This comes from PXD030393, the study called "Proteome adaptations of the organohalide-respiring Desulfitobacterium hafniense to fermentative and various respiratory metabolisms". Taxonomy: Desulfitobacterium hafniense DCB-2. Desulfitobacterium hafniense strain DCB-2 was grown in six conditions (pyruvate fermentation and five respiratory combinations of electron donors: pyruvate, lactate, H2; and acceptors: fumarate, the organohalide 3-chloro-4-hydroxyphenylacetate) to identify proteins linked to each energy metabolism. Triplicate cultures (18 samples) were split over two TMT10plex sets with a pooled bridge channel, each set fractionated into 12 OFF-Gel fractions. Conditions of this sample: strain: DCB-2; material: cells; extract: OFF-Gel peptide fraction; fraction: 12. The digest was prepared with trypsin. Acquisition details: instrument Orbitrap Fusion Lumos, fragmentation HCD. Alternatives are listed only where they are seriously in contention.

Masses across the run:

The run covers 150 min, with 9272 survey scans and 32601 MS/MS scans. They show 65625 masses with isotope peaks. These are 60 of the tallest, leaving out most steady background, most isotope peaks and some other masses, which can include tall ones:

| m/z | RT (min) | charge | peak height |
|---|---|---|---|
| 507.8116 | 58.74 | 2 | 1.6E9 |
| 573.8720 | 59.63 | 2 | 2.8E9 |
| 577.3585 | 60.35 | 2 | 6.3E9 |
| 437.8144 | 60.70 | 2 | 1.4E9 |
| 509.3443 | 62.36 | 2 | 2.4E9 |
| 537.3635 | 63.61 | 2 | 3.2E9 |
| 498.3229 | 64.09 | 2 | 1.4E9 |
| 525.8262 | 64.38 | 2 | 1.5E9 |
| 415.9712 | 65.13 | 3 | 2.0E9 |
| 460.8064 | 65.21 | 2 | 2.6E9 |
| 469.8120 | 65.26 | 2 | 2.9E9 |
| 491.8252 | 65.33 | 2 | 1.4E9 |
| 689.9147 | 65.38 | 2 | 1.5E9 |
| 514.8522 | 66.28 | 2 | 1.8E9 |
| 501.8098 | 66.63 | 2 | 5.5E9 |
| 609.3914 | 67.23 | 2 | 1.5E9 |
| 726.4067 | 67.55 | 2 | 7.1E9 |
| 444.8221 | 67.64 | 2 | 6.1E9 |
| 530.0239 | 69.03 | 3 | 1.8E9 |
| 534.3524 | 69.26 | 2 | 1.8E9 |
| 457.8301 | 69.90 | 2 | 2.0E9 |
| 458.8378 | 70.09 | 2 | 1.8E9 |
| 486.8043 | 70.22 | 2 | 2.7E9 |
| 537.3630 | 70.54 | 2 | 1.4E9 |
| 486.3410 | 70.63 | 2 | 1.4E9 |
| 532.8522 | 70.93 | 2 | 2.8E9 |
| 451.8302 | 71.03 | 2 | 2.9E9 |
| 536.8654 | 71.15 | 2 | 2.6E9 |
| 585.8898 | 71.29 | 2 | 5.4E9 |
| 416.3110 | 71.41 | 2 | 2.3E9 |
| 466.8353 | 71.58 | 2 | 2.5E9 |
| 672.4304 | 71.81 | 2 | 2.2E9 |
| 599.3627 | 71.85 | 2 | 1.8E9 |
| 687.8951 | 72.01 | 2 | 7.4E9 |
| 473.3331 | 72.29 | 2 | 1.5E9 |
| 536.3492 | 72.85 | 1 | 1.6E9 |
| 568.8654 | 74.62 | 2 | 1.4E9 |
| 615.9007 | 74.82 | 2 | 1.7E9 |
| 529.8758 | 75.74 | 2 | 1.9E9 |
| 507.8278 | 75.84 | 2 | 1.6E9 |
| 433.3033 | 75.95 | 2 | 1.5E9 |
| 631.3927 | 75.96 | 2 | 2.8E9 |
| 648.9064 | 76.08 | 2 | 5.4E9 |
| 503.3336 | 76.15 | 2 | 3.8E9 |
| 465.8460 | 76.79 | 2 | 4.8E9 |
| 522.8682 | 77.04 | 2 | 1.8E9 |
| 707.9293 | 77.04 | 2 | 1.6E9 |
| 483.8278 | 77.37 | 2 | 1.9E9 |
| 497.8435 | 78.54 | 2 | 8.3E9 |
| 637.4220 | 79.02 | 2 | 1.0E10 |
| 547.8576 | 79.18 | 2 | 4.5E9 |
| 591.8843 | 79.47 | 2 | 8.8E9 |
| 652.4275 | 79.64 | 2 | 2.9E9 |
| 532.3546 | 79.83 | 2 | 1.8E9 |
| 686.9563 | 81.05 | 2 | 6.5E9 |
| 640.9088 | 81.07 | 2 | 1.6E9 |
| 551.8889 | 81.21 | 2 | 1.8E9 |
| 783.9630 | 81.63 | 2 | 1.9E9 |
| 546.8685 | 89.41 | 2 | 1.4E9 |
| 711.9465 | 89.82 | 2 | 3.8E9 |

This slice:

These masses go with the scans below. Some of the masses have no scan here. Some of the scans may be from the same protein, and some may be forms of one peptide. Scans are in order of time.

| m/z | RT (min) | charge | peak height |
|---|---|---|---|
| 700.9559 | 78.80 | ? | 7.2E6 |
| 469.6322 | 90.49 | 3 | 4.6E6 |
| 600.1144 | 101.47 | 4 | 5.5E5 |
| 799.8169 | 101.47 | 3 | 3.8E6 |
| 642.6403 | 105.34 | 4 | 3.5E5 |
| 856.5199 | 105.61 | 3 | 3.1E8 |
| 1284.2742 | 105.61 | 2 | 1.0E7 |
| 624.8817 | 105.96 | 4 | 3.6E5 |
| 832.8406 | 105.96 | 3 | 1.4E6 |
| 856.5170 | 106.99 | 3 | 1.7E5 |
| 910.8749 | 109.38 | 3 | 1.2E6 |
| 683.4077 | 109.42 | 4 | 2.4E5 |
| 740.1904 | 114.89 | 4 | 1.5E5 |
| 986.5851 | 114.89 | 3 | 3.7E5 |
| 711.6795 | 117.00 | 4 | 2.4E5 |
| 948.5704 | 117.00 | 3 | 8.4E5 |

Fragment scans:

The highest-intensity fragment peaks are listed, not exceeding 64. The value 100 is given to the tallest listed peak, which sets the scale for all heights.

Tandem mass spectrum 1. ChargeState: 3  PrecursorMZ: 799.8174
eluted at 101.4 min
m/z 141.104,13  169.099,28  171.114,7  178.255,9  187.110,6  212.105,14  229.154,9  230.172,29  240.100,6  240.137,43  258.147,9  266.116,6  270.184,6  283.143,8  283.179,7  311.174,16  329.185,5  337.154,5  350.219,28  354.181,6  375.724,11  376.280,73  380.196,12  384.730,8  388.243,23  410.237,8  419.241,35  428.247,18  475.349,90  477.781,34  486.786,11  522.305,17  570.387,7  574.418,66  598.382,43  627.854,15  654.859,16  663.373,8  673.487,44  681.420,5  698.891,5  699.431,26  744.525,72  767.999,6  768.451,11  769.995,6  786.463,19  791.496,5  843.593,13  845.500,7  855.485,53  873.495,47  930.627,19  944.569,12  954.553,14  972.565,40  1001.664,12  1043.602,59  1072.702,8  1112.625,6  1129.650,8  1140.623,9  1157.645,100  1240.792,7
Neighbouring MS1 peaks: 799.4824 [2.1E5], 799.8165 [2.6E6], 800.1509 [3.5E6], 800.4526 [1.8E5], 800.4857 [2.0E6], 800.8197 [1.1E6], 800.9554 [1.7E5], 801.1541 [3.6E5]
Plausible peptides:
1. (+229.16)-GTPLTSSVANPAAASVAVVVK(+229.16) (prob. 99%)
From: Putative cell wall binding repeat 2-containing protein (Dhaf_4483, B8FWI6)
Identified fragments:
376.28,y1+ +K(+229.16)
475.35,y2+ +V
574.42,y3+ +V
673.49,y4+ +V
744.53,y5+ +A
843.59,y6+ +V
930.63,y7+ +S
1001.66,y8+ +A
1072.70,y9+ +A
1240.79,y11+ +PA
388.24,b2+ +(+229.16)-GT
598.38,b4+ +PL
699.43,b5+ +T
786.46,b6+ +S
873.50,b7+ +S
972.57,b8+ +V
1043.60,b9+ +A
1157.65,b10+ +N
681.42,b5-H2O+
768.45,b6-H2O+
855.49,b7-H2O+
954.55,b8-H2O+
1140.62,b10-NH3+
570.39,a4+
845.50,a7+
944.57,a8+
1129.65,a10+
141.10,internal-PA-CO
169.10,internal-PA
171.11,internal-VA
187.11,internal-SV
212.11,internal-NP
240.14,internal-PAA
258.15,internal-SVA
270.18,internal-VAV
283.14,internal-ANP
311.17,internal-PAAA
329.19,internal-AASV
354.18,internal-ANPA
230.17,tag ion

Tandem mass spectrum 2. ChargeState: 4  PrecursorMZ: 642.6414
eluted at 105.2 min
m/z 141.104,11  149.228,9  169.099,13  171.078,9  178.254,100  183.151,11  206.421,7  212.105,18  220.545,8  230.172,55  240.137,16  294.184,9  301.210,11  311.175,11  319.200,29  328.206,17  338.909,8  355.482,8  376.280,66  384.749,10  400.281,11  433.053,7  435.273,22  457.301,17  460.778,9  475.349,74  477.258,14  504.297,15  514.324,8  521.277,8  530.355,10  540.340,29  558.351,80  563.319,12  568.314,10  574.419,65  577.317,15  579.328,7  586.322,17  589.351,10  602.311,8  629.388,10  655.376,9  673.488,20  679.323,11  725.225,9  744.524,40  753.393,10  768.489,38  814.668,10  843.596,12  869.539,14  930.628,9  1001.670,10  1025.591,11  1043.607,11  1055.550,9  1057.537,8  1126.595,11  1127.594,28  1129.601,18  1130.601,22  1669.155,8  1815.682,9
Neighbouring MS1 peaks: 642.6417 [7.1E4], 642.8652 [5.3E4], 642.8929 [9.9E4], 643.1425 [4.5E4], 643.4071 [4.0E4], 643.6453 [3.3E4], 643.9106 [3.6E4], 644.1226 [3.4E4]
Relative to scan 1, this peptide measures about 170.11 Da heavier. Recurring here: that scan's y1+, y2+, y3+, y4+, y5+, y6+, y7+ and y8+. Shifted by that mass: scan 1's b2+ to 558.35 (b4+ here), b4+ to 768.49 (b6+ here), b5+ to 869.54 (b7+ here), b7+ to 1043.61 (b9+ here).
Plausible peptides:
1. (+229.16)-AVGTPLTSSVANPAAASVAVVVK(+229.16) (prob. 99%)
From: Putative cell wall binding repeat 2-containing protein (Dhaf_4483, B8FWI6)
Identified fragments:
376.28,y1+ +K(+229.16)
475.35,y2+ +V
574.42,y3+ +V
673.49,y4+ +V
744.52,y5+ +A
843.60,y6+ +V
930.63,y7+ +S
1001.67,y8+ +A
301.21,b1+ +(+229.16)-A
400.28,b2+ +V
457.30,b3+ +G
558.35,b4+ +T
768.49,b6+ +PL
869.54,b7+ +T
1043.61,b9+ +SS
540.34,b4-H2O+
1025.59,b9-H2O+
530.36,a4+
141.10,internal-PA-CO
169.10,internal-PA
212.11,internal-NP
240.14,internal-PAA
311.18,internal-PAAA
230.17,tag ion

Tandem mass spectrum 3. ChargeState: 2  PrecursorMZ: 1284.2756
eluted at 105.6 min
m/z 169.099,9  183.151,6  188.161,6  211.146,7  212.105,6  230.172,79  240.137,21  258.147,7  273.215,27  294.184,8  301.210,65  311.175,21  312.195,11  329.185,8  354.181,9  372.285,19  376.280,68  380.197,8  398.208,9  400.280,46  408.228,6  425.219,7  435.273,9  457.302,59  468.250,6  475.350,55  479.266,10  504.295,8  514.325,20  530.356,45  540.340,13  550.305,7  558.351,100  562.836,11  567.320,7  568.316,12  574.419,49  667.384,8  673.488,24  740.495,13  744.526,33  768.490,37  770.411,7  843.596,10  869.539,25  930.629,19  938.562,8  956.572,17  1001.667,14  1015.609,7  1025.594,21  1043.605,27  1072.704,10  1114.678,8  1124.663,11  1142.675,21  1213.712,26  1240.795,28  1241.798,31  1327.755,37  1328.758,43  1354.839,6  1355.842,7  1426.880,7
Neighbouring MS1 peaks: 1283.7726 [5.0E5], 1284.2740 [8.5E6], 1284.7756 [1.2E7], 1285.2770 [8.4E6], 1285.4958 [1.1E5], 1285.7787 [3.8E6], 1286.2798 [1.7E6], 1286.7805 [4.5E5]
Same neutral mass as scan 2, in a different charge state and at about the same time. The peaks in common include that scan's y1+, y2+, y3+, y4+, y5+, y6+, y7+ and y8+.
Plausible peptides:
1. (+229.16)-AVGTPLTSSVANPAAASVAVVVK(+229.16) (prob. 99%)
From: Putative cell wall binding repeat 2-containing protein (Dhaf_4483, B8FWI6)
Identified fragments:
376.28,y1+ +K(+229.16)
475.35,y2+ +V
574.42,y3+ +V
673.49,y4+ +V
744.53,y5+ +A
843.60,y6+ +V
930.63,y7+ +S
1001.67,y8+ +A
1072.70,y9+ +A
1240.80,y11+ +PA
1354.84,y12+ +N
301.21,b1+ +(+229.16)-A
400.28,b2+ +V
457.30,b3+ +G
558.35,b4+ +T
768.49,b6+ +PL
869.54,b7+ +T
956.57,b8+ +S
1043.61,b9+ +S
1142.68,b10+ +V
1213.71,b11+ +A
1327.76,b12+ +N
540.34,b4-H2O+
938.56,b8-H2O+
1025.59,b9-H2O+
1124.66,b10-H2O+
273.22,a1+
372.29,a2+
530.36,a4+
740.50,a6+
1015.61,a9+
1114.68,a10+
169.10,internal-PA
183.15,internal-PL-CO
211.15,internal-PL
212.11,internal-NP
240.14,internal-PAA
258.15,internal-VGT
294.18,internal-TPL-H2O
311.18,internal-PAAA
312.20,internal-TPL
329.19,internal-AASV
354.18,internal-ANPA
398.21,internal-PAAAS
230.17,tag ion
1241.80,y11+ isotope
1328.76,b12+ isotope
1355.84,y12+ isotope

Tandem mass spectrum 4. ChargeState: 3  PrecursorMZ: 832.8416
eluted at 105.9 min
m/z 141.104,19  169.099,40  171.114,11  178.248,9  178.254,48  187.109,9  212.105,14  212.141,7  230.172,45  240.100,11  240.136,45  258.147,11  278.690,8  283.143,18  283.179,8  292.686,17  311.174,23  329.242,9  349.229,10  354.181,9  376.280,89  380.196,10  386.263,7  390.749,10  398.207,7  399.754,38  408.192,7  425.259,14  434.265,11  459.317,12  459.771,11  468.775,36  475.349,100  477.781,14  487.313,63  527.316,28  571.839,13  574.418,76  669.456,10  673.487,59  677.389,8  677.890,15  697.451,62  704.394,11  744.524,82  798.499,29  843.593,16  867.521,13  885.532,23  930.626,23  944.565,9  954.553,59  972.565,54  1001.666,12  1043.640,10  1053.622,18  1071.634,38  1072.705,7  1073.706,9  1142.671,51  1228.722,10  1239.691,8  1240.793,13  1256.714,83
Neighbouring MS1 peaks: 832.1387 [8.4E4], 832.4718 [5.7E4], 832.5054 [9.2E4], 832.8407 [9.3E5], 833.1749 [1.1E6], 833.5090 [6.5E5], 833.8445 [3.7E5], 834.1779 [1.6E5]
Compared with scan 2, the neutral mass is about 71.03 Da lighter. The peaks in common include scan 2's y1+, y2+, y3+, y4+, y5+, y6+, y7+ and y8+. Moved by the same mass: that scan's b2+ to 329.24 (b1+ here), b3+ to 386.26 (b2+ here), b4+ to 487.31 (b3+ here), b6+ to 697.45 (b5+ here), b7+ to 798.50 (b6+ here).
Plausible peptides:
1. (+229.16)-VGTPLTSSVANPAAASVAVVVK(+229.16) (prob. 99%)
From: Putative cell wall binding repeat 2-containing protein (Dhaf_4483, B8FWI6)
Identified fragments:
376.28,y1+ +K(+229.16)
475.35,y2+ +V
574.42,y3+ +V
673.49,y4+ +V
744.52,y5+ +A
843.59,y6+ +V
930.63,y7+ +S
1001.67,y8+ +A
1072.71,y9+ +A
1240.79,y11+ +PA
329.24,b1+ +(+229.16)-V
386.26,b2+ +G
487.31,b3+ +T
697.45,b5+ +PL
798.50,b6+ +T
885.53,b7+ +S
972.57,b8+ +S
1071.63,b9+ +V
1142.67,b10+ +A
1256.71,b11+ +N
867.52,b7-H2O+
954.55,b8-H2O+
1053.62,b9-H2O+
1239.69,b11-NH3+
459.32,a3+
669.46,a5+
944.57,a8+
1043.64,a9+
1228.72,a11+
141.10,internal-PA-CO
169.10,internal-PA
171.11,internal-VA
187.11,internal-SV
212.11,internal-NP
240.14,internal-PAA
258.15,internal-SVA
283.14,internal-ANP
311.17,internal-PAAA
354.18,internal-ANPA
398.21,internal-PAAAS
230.17,tag ion
1073.71,y9+ isotope

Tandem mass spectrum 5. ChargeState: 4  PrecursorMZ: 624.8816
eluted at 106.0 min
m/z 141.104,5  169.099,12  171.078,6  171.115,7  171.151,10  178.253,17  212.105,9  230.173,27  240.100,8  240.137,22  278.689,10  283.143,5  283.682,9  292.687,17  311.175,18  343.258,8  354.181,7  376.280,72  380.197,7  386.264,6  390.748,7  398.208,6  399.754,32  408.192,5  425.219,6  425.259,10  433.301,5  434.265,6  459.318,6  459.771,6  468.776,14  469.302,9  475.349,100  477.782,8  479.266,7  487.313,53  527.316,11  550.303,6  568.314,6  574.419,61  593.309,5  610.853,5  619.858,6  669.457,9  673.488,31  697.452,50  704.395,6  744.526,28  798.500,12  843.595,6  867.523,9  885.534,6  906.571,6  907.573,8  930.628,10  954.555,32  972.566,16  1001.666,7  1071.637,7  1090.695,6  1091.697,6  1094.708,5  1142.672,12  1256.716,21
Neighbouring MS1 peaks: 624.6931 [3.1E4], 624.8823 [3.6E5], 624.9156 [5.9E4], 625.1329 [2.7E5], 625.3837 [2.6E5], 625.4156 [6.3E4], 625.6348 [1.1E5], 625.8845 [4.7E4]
The same neutral mass as scan 4, at another charge and at about the same time. Recurring here: that scan's y1+, y2+, y3+, y4+, y5+, y6+, y7+ and y8+.
Plausible peptides:
1. (+229.16)-VGTPLTSSVANPAAASVAVVVK(+229.16) (prob. 99%)
From: Putative cell wall binding repeat 2-containing protein (Dhaf_4483, B8FWI6)
Identified fragments:
376.28,y1+ +K(+229.16)
475.35,y2+ +V
574.42,y3+ +V
673.49,y4+ +V
744.53,y5+ +A
843.60,y6+ +V
930.63,y7+ +S
1001.67,y8+ +A
386.26,b2+ +(+229.16)-VG
487.31,b3+ +T
697.45,b5+ +PL
798.50,b6+ +T
885.53,b7+ +S
972.57,b8+ +S
1071.64,b9+ +V
1142.67,b10+ +A
1256.72,b11+ +N
469.30,b3-H2O+
867.52,b7-H2O+
954.56,b8-H2O+
459.32,a3+
669.46,a5+
141.10,internal-PA-CO
169.10,internal-PA
171.12,internal-VA
212.11,internal-NP
240.14,internal-PAA
283.14,internal-ANP
311.18,internal-PAAA
354.18,internal-ANPA
398.21,internal-PAAAS
230.17,tag ion

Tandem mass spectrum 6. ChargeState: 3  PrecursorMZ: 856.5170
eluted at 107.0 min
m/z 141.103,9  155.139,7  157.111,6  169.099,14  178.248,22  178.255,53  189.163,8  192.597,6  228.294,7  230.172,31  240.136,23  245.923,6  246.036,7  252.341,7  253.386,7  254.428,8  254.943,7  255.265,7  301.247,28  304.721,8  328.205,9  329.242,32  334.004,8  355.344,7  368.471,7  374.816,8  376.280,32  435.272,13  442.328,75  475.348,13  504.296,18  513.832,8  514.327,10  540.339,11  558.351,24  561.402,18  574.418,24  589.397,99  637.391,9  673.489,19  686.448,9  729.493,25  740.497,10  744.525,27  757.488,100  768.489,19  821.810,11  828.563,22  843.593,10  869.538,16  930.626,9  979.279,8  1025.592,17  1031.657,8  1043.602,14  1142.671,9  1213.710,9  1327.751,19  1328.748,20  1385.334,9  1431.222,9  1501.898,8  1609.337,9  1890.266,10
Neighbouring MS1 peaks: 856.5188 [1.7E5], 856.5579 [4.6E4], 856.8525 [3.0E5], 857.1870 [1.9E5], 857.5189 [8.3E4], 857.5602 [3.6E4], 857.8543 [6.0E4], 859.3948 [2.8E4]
Same neutral mass as scan 2, in a different charge state, but 2 min later. Recurring here: scan 2's b9+, y1+, y2+, y3+, y4+, y5+, y6+ and y7+.
Plausible peptides:
1. (+229.16)-AVGTPLTSSVANPAAASVAVVVK(+229.16) (prob. 98%)
From: Putative cell wall binding repeat 2-containing protein (Dhaf_4483, B8FWI6)
Identified fragments:
376.28,y1+ +K(+229.16)
475.35,y2+ +V
574.42,y3+ +V
673.49,y4+ +V
744.53,y5+ +A
843.59,y6+ +V
930.63,y7+ +S
558.35,b4+
768.49,b6+ +PL
869.54,b7+ +T
1043.60,b9+ +SS
1142.67,b10+ +V
1213.71,b11+ +A
1327.75,b12+ +N
540.34,b4-H2O+
637.39,b5-H2O+
1025.59,b9-H2O+
740.50,a6+
240.14,internal-PAA
230.17,tag ion
1328.75,b12+ isotope

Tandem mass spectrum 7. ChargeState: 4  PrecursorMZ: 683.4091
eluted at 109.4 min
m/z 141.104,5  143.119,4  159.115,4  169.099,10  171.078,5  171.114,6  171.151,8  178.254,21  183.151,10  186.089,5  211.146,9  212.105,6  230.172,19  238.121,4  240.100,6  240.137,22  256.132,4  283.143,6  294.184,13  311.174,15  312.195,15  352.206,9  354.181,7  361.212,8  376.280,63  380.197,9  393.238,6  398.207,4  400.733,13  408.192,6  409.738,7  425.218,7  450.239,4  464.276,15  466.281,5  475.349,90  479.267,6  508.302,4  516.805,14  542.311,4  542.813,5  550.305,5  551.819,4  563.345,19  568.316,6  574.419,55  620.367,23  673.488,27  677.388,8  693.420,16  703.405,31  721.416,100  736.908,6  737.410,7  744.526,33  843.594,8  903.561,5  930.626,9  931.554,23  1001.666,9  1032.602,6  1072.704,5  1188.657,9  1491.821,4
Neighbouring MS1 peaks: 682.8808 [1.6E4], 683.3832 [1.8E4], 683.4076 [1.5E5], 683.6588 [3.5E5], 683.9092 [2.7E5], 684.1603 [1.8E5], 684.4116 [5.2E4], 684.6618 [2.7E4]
Compared with scan 3, the neutral mass is about 163.07 Da heavier. The peaks in common include that scan's y2+, y3+, y4+, y5+, y6+, y7+, y8+ and y9+. Moved by the same mass: that scan's b1+ to 464.28 (b2+ here), b2+ to 563.35 (b3+ here), b3+ to 620.37 (b4+ here), b4+ to 721.42 (b5+ here), b6+ to 931.55 (b7+ here).
Plausible peptides:
1. (+229.16)-YAVGTPLTSSVANPAAASVAVVVK(+229.16) (prob. 99%)
From: Putative cell wall binding repeat 2-containing protein (Dhaf_4483, B8FWI6)
Identified fragments:
376.28,y1+ +K(+229.16)
475.35,y2+ +V
574.42,y3+ +V
673.49,y4+ +V
744.53,y5+ +A
843.59,y6+ +V
930.63,y7+ +S
1001.67,y8+ +A
1072.70,y9+ +A
393.24,b1+ +(+229.16)-Y
464.28,b2+ +A
563.35,b3+ +V
620.37,b4+ +G
721.42,b5+ +T
931.55,b7+ +PL
1032.60,b8+ +T
703.41,b5-H2O+
1188.66,b10-H2O+
693.42,a5+
903.56,a7+
141.10,internal-PA-CO
143.12,internal-AV-CO
169.10,internal-PA
171.11,internal-AV
183.15,internal-PL-CO
186.09,internal-AN
211.15,internal-PL
212.11,internal-NP
238.12,internal-GTP-H2O
240.14,internal-PAA
256.13,internal-GTP
283.14,internal-ANP
294.18,internal-TPL-H2O
311.17,internal-PAAA
312.20,internal-TPL
354.18,internal-ANPA
398.21,internal-PAAAS
230.17,tag ion

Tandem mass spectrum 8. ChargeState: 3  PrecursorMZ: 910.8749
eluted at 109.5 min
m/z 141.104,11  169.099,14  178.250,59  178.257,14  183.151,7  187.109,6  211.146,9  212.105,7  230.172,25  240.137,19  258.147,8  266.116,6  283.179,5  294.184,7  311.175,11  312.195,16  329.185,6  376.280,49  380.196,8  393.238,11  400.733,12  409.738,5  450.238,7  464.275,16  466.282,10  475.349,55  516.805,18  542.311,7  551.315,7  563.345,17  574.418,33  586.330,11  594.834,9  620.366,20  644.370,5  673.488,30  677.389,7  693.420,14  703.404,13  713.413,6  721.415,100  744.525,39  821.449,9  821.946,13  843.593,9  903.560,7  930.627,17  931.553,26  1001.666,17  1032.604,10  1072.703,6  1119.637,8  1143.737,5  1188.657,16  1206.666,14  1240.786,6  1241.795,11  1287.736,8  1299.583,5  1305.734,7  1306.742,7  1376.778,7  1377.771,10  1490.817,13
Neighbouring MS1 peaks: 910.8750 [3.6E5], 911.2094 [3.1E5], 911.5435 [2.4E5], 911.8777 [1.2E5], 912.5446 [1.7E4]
Same neutral mass as scan 7, in a different charge state and at about the same time. The peaks in common include that scan's y2+, y3+, y4+, y5+, y6+, y7+, y8+ and y9+.
Plausible peptides:
1. (+229.16)-YAVGTPLTSSVANPAAASVAVVVK(+229.16) (prob. 99%)
From: Putative cell wall binding repeat 2-containing protein (Dhaf_4483, B8FWI6)
Identified fragments:
376.28,y1+ +K(+229.16)
475.35,y2+ +V
574.42,y3+ +V
673.49,y4+ +V
744.53,y5+ +A
843.59,y6+ +V
930.63,y7+ +S
1001.67,y8+ +A
1072.70,y9+ +A
1143.74,y10+ +A
1240.79,y11+ +P
393.24,b1+ +(+229.16)-Y
464.28,b2+ +A
563.35,b3+ +V
620.37,b4+ +G
721.42,b5+ +T
931.55,b7+ +PL
1032.60,b8+ +T
1119.64,b9+ +S
1206.67,b10+ +S
1305.73,b11+ +V
1376.78,b12+ +A
1490.82,b13+ +N
703.40,b5-H2O+
1188.66,b10-H2O+
1287.74,b11-H2O+
693.42,a5+
903.56,a7+
141.10,internal-PA-CO
169.10,internal-PA
183.15,internal-PL-CO
187.11,internal-SV
211.15,internal-PL
212.11,internal-NP
240.14,internal-PAA
258.15,internal-VGT
294.18,internal-TPL-H2O
311.18,internal-PAAA
312.20,internal-TPL
329.19,internal-AVGT
230.17,tag ion
1306.74,b11+ isotope
1377.77,b12+ isotope

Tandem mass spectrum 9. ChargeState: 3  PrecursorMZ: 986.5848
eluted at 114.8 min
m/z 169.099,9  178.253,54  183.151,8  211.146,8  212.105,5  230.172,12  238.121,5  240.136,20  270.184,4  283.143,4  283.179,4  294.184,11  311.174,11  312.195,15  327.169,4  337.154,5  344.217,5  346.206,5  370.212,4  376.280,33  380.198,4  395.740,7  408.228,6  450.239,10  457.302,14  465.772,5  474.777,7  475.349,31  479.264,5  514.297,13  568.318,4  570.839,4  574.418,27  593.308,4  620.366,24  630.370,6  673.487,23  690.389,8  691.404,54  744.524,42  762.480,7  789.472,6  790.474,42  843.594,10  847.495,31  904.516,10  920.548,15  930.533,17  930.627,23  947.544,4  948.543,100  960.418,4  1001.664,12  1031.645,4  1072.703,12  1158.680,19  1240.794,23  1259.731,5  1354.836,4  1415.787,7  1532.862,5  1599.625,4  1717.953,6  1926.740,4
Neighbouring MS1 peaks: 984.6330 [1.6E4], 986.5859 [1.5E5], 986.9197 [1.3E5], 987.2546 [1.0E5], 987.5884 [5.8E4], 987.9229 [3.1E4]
Relative to scan 7, the neutral mass is about 227.13 Da heavier. Recurring here: that scan's y2+, y3+, y4+, y5+, y6+, y7+, y8+ and y9+. Shifted by that mass: that scan's b1+ to 620.37 (b3+ here), b2+ to 691.40 (b4+ here), b3+ to 790.47 (b5+ here), b4+ to 847.50 (b6+ here), b5+ to 948.54 (b7+ here).
Plausible peptides:
1. (+229.16)-NLYAVGTPLTSSVANPAAASVAVVVK(+229.16) (prob. 99%)
From: Putative cell wall binding repeat 2-containing protein (Dhaf_4483, B8FWI6)
Identified fragments:
376.28,y1+ +K(+229.16)
475.35,y2+ +V
574.42,y3+ +V
673.49,y4+ +V
744.52,y5+ +A
843.59,y6+ +V
930.63,y7+ +S
1001.66,y8+ +A
1072.70,y9+ +A
1240.79,y11+ +PA
1354.84,y12+ +N
344.22,b1+ +(+229.16)-N
457.30,b2+ +L
620.37,b3+ +Y
691.40,b4+ +A
790.47,b5+ +V
847.50,b6+ +G
948.54,b7+ +T
1158.68,b9+ +PL
1259.73,b10+ +T
1532.86,b13+ +SSV
1717.95,b15+ +AN
930.53,b7-H2O+
1415.79,b12-H2O+
762.48,a5+
920.55,a7+
169.10,internal-PA
183.15,internal-PL-CO
211.15,internal-PL
212.11,internal-NP
240.14,internal-PAA
270.18,internal-VAV
283.14,internal-ANP
294.18,internal-TPL-H2O
311.17,internal-PAAA
312.20,internal-TPL
230.17,tag ion

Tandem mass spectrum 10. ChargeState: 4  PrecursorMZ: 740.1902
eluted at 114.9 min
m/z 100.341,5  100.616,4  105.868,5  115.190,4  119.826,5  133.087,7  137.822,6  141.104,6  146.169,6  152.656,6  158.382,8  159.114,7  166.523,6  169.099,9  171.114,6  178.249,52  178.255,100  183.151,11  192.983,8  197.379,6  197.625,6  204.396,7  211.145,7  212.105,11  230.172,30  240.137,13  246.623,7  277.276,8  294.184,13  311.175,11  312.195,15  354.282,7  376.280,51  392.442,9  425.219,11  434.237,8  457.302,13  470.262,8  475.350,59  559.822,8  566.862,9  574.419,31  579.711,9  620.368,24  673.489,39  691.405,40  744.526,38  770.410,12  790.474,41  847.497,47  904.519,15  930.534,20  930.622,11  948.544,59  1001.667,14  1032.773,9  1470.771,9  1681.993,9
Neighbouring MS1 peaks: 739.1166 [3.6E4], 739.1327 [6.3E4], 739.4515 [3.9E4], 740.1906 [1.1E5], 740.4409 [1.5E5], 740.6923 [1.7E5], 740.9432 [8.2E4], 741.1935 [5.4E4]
The same neutral mass as scan 9, in a different charge state and at about the same time. Recurring here: that scan's b7+, y1+, y2+, y3+, y4+, y5+, y7+ and y8+.
Plausible peptides:
1. (+229.16)-NLYAVGTPLTSSVANPAAASVAVVVK(+229.16) (prob. 99%)
From: Putative cell wall binding repeat 2-containing protein (Dhaf_4483, B8FWI6)
Identified fragments:
376.28,y1+ +K(+229.16)
475.35,y2+ +V
574.42,y3+ +V
673.49,y4+ +V
744.53,y5+ +A
930.62,y7+ +SV
1001.67,y8+ +A
457.30,b2+ +(+229.16)-NL
620.37,b3+ +Y
691.41,b4+ +A
790.47,b5+ +V
847.50,b6+ +G
948.54,b7+ +T
1681.99,y16-NH3+
930.53,b7-H2O+
141.10,internal-PA-CO
169.10,internal-PA
171.11,internal-AV
183.15,internal-PL-CO
211.15,internal-PL
212.11,internal-NP
240.14,internal-PAA
294.18,internal-TPL-H2O
311.18,internal-PAAA
312.20,internal-TPL
230.17,tag ion

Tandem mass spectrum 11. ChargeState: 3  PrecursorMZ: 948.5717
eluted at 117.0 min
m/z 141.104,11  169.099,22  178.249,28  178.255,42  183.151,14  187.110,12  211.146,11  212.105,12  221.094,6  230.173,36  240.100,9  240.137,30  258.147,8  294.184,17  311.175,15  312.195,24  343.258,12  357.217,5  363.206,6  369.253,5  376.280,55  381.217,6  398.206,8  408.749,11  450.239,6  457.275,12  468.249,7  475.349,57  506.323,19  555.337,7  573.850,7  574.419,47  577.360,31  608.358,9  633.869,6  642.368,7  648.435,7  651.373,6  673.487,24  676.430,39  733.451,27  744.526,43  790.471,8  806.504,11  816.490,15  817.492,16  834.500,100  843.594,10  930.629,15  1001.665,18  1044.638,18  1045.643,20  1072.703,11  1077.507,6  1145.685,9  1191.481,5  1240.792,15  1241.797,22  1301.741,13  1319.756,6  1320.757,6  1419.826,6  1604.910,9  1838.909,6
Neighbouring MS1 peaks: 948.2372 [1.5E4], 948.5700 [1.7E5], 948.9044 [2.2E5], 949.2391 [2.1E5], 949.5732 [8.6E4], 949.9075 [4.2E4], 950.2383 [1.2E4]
Compared with scan 7, this peptide measures about 113.09 Da heavier. The peaks in common include that scan's y2+, y3+, y4+, y5+, y6+, y7+, y8+ and y9+. Moved by the same mass: that scan's b1+ to 506.32 (b2+ here), b2+ to 577.36 (b3+ here), b3+ to 676.43 (b4+ here), b4+ to 733.45 (b5+ here), b5+ to 834.50 (b6+ here).
Plausible peptides:
1. (+229.16)-LYAVGTPLTSSVANPAAASVAVVVK(+229.16) (prob. 99%)
From: Putative cell wall binding repeat 2-containing protein (Dhaf_4483, B8FWI6)
Identified fragments:
376.28,y1+ +K(+229.16)
475.35,y2+ +V
574.42,y3+ +V
673.49,y4+ +V
744.53,y5+ +A
843.59,y6+ +V
930.63,y7+ +S
1001.67,y8+ +A
1072.70,y9+ +A
1240.79,y11+ +PA
343.26,b1+ +(+229.16)-L
506.32,b2+ +Y
577.36,b3+ +A
676.43,b4+ +V
733.45,b5+ +G
834.50,b6+ +T
1044.64,b8+ +PL
1145.69,b9+ +T
1319.76,b11+ +SS
816.49,b6-H2O+
1301.74,b11-H2O+
648.44,a4+
806.50,a6+
141.10,internal-PA-CO
169.10,internal-PA
183.15,internal-PL-CO
187.11,internal-SV
211.15,internal-PL
212.11,internal-NP
240.14,internal-PAA
258.15,internal-VGT
294.18,internal-TPL-H2O
311.18,internal-PAAA
312.20,internal-TPL
357.22,internal-SVAV
369.25,internal-VAVV
398.21,internal-PAAAS
230.17,tag ion
1045.64,b8+ isotope
1241.80,y11+ isotope
1320.76,b11+ isotope

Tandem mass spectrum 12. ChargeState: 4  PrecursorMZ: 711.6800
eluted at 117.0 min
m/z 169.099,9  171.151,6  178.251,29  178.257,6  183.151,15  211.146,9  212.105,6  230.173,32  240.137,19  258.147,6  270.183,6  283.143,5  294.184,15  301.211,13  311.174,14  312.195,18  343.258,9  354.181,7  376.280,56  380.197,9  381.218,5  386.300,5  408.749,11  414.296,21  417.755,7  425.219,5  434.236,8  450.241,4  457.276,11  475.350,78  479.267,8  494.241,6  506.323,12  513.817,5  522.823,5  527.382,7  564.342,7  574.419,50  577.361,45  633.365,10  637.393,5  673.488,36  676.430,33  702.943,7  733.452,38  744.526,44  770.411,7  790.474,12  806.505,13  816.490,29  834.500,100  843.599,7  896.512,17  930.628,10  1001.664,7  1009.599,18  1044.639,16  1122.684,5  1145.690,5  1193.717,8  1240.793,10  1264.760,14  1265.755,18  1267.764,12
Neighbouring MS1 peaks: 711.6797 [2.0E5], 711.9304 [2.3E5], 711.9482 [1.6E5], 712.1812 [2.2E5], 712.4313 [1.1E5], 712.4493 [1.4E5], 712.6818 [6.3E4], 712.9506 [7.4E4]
Same neutral mass as scan 11, in a different charge state and at about the same time. Recurring here: scan 11's y2+, y3+, y4+, y5+, y6+, y7+, y8+ and y11+.
Plausible peptides:
1. (+229.16)-LYAVGTPLTSSVANPAAASVAVVVK(+229.16) (prob. 99%)
From: Putative cell wall binding repeat 2-containing protein (Dhaf_4483, B8FWI6)
Identified fragments:
376.28,y1+ +K(+229.16)
475.35,y2+ +V
574.42,y3+ +V
673.49,y4+ +V
744.53,y5+ +A
843.60,y6+ +V
930.63,y7+ +S
1001.66,y8+ +A
1240.79,y11+ +PAA
343.26,b1+ +(+229.16)-L
506.32,b2+ +Y
577.36,b3+ +A
676.43,b4+ +V
733.45,b5+ +G
834.50,b6+ +T
1044.64,b8+ +PL
1145.69,b9+ +T
816.49,b6-H2O+
806.51,a6+
169.10,internal-PA
183.15,internal-PL-CO
211.15,internal-PL
212.11,internal-NP
240.14,internal-PAA
258.15,internal-VGT
270.18,internal-VAV
283.14,internal-ANP
294.18,internal-TPL-H2O
311.17,internal-PAAA
312.20,internal-TPL
354.18,internal-ANPA
230.17,tag ion

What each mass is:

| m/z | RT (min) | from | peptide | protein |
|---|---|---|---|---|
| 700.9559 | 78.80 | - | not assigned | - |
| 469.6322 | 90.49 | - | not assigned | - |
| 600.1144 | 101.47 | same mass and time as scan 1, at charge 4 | (+229.16)-GTPLTSSVANPAAASVAVVVK(+229.16) | Putative cell wall binding repeat 2-containing protein (B8FWI6) |
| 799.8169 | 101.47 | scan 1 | (+229.16)-GTPLTSSVANPAAASVAVVVK(+229.16) | Putative cell wall binding repeat 2-containing protein (B8FWI6) |
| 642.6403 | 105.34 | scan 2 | (+229.16)-AVGTPLTSSVANPAAASVAVVVK(+229.16) | Putative cell wall binding repeat 2-containing protein (B8FWI6) |
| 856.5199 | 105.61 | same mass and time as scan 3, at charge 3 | (+229.16)-AVGTPLTSSVANPAAASVAVVVK(+229.16) | Putative cell wall binding repeat 2-containing protein (B8FWI6) |
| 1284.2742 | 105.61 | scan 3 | (+229.16)-AVGTPLTSSVANPAAASVAVVVK(+229.16) | Putative cell wall binding repeat 2-containing protein (B8FWI6) |
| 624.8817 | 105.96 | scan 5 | (+229.16)-VGTPLTSSVANPAAASVAVVVK(+229.16) | Putative cell wall binding repeat 2-containing protein (B8FWI6) |
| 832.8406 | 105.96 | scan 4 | (+229.16)-VGTPLTSSVANPAAASVAVVVK(+229.16) | Putative cell wall binding repeat 2-containing protein (B8FWI6) |
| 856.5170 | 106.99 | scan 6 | (+229.16)-AVGTPLTSSVANPAAASVAVVVK(+229.16) | Putative cell wall binding repeat 2-containing protein (B8FWI6) |
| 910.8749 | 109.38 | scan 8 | (+229.16)-YAVGTPLTSSVANPAAASVAVVVK(+229.16) | Putative cell wall binding repeat 2-containing protein (B8FWI6) |
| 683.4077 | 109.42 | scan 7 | (+229.16)-YAVGTPLTSSVANPAAASVAVVVK(+229.16) | Putative cell wall binding repeat 2-containing protein (B8FWI6) |
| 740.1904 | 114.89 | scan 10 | (+229.16)-NLYAVGTPLTSSVANPAAASVAVVVK(+229.16) | Putative cell wall binding repeat 2-containing protein (B8FWI6) |
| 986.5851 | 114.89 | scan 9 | (+229.16)-NLYAVGTPLTSSVANPAAASVAVVVK(+229.16) | Putative cell wall binding repeat 2-containing protein (B8FWI6) |
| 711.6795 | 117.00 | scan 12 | (+229.16)-LYAVGTPLTSSVANPAAASVAVVVK(+229.16) | Putative cell wall binding repeat 2-containing protein (B8FWI6) |
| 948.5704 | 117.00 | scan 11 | (+229.16)-LYAVGTPLTSSVANPAAASVAVVVK(+229.16) | Putative cell wall binding repeat 2-containing protein (B8FWI6) |

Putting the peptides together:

- Scans 1, 2, 3, 4, 5, 6, 7, 8, 9, 10, 11 and 12: 6 peptides of Putative cell wall binding repeat 2-containing protein (Dhaf_4483, B8FWI6). These scans cover residues 994-1019 of its 1135 residues.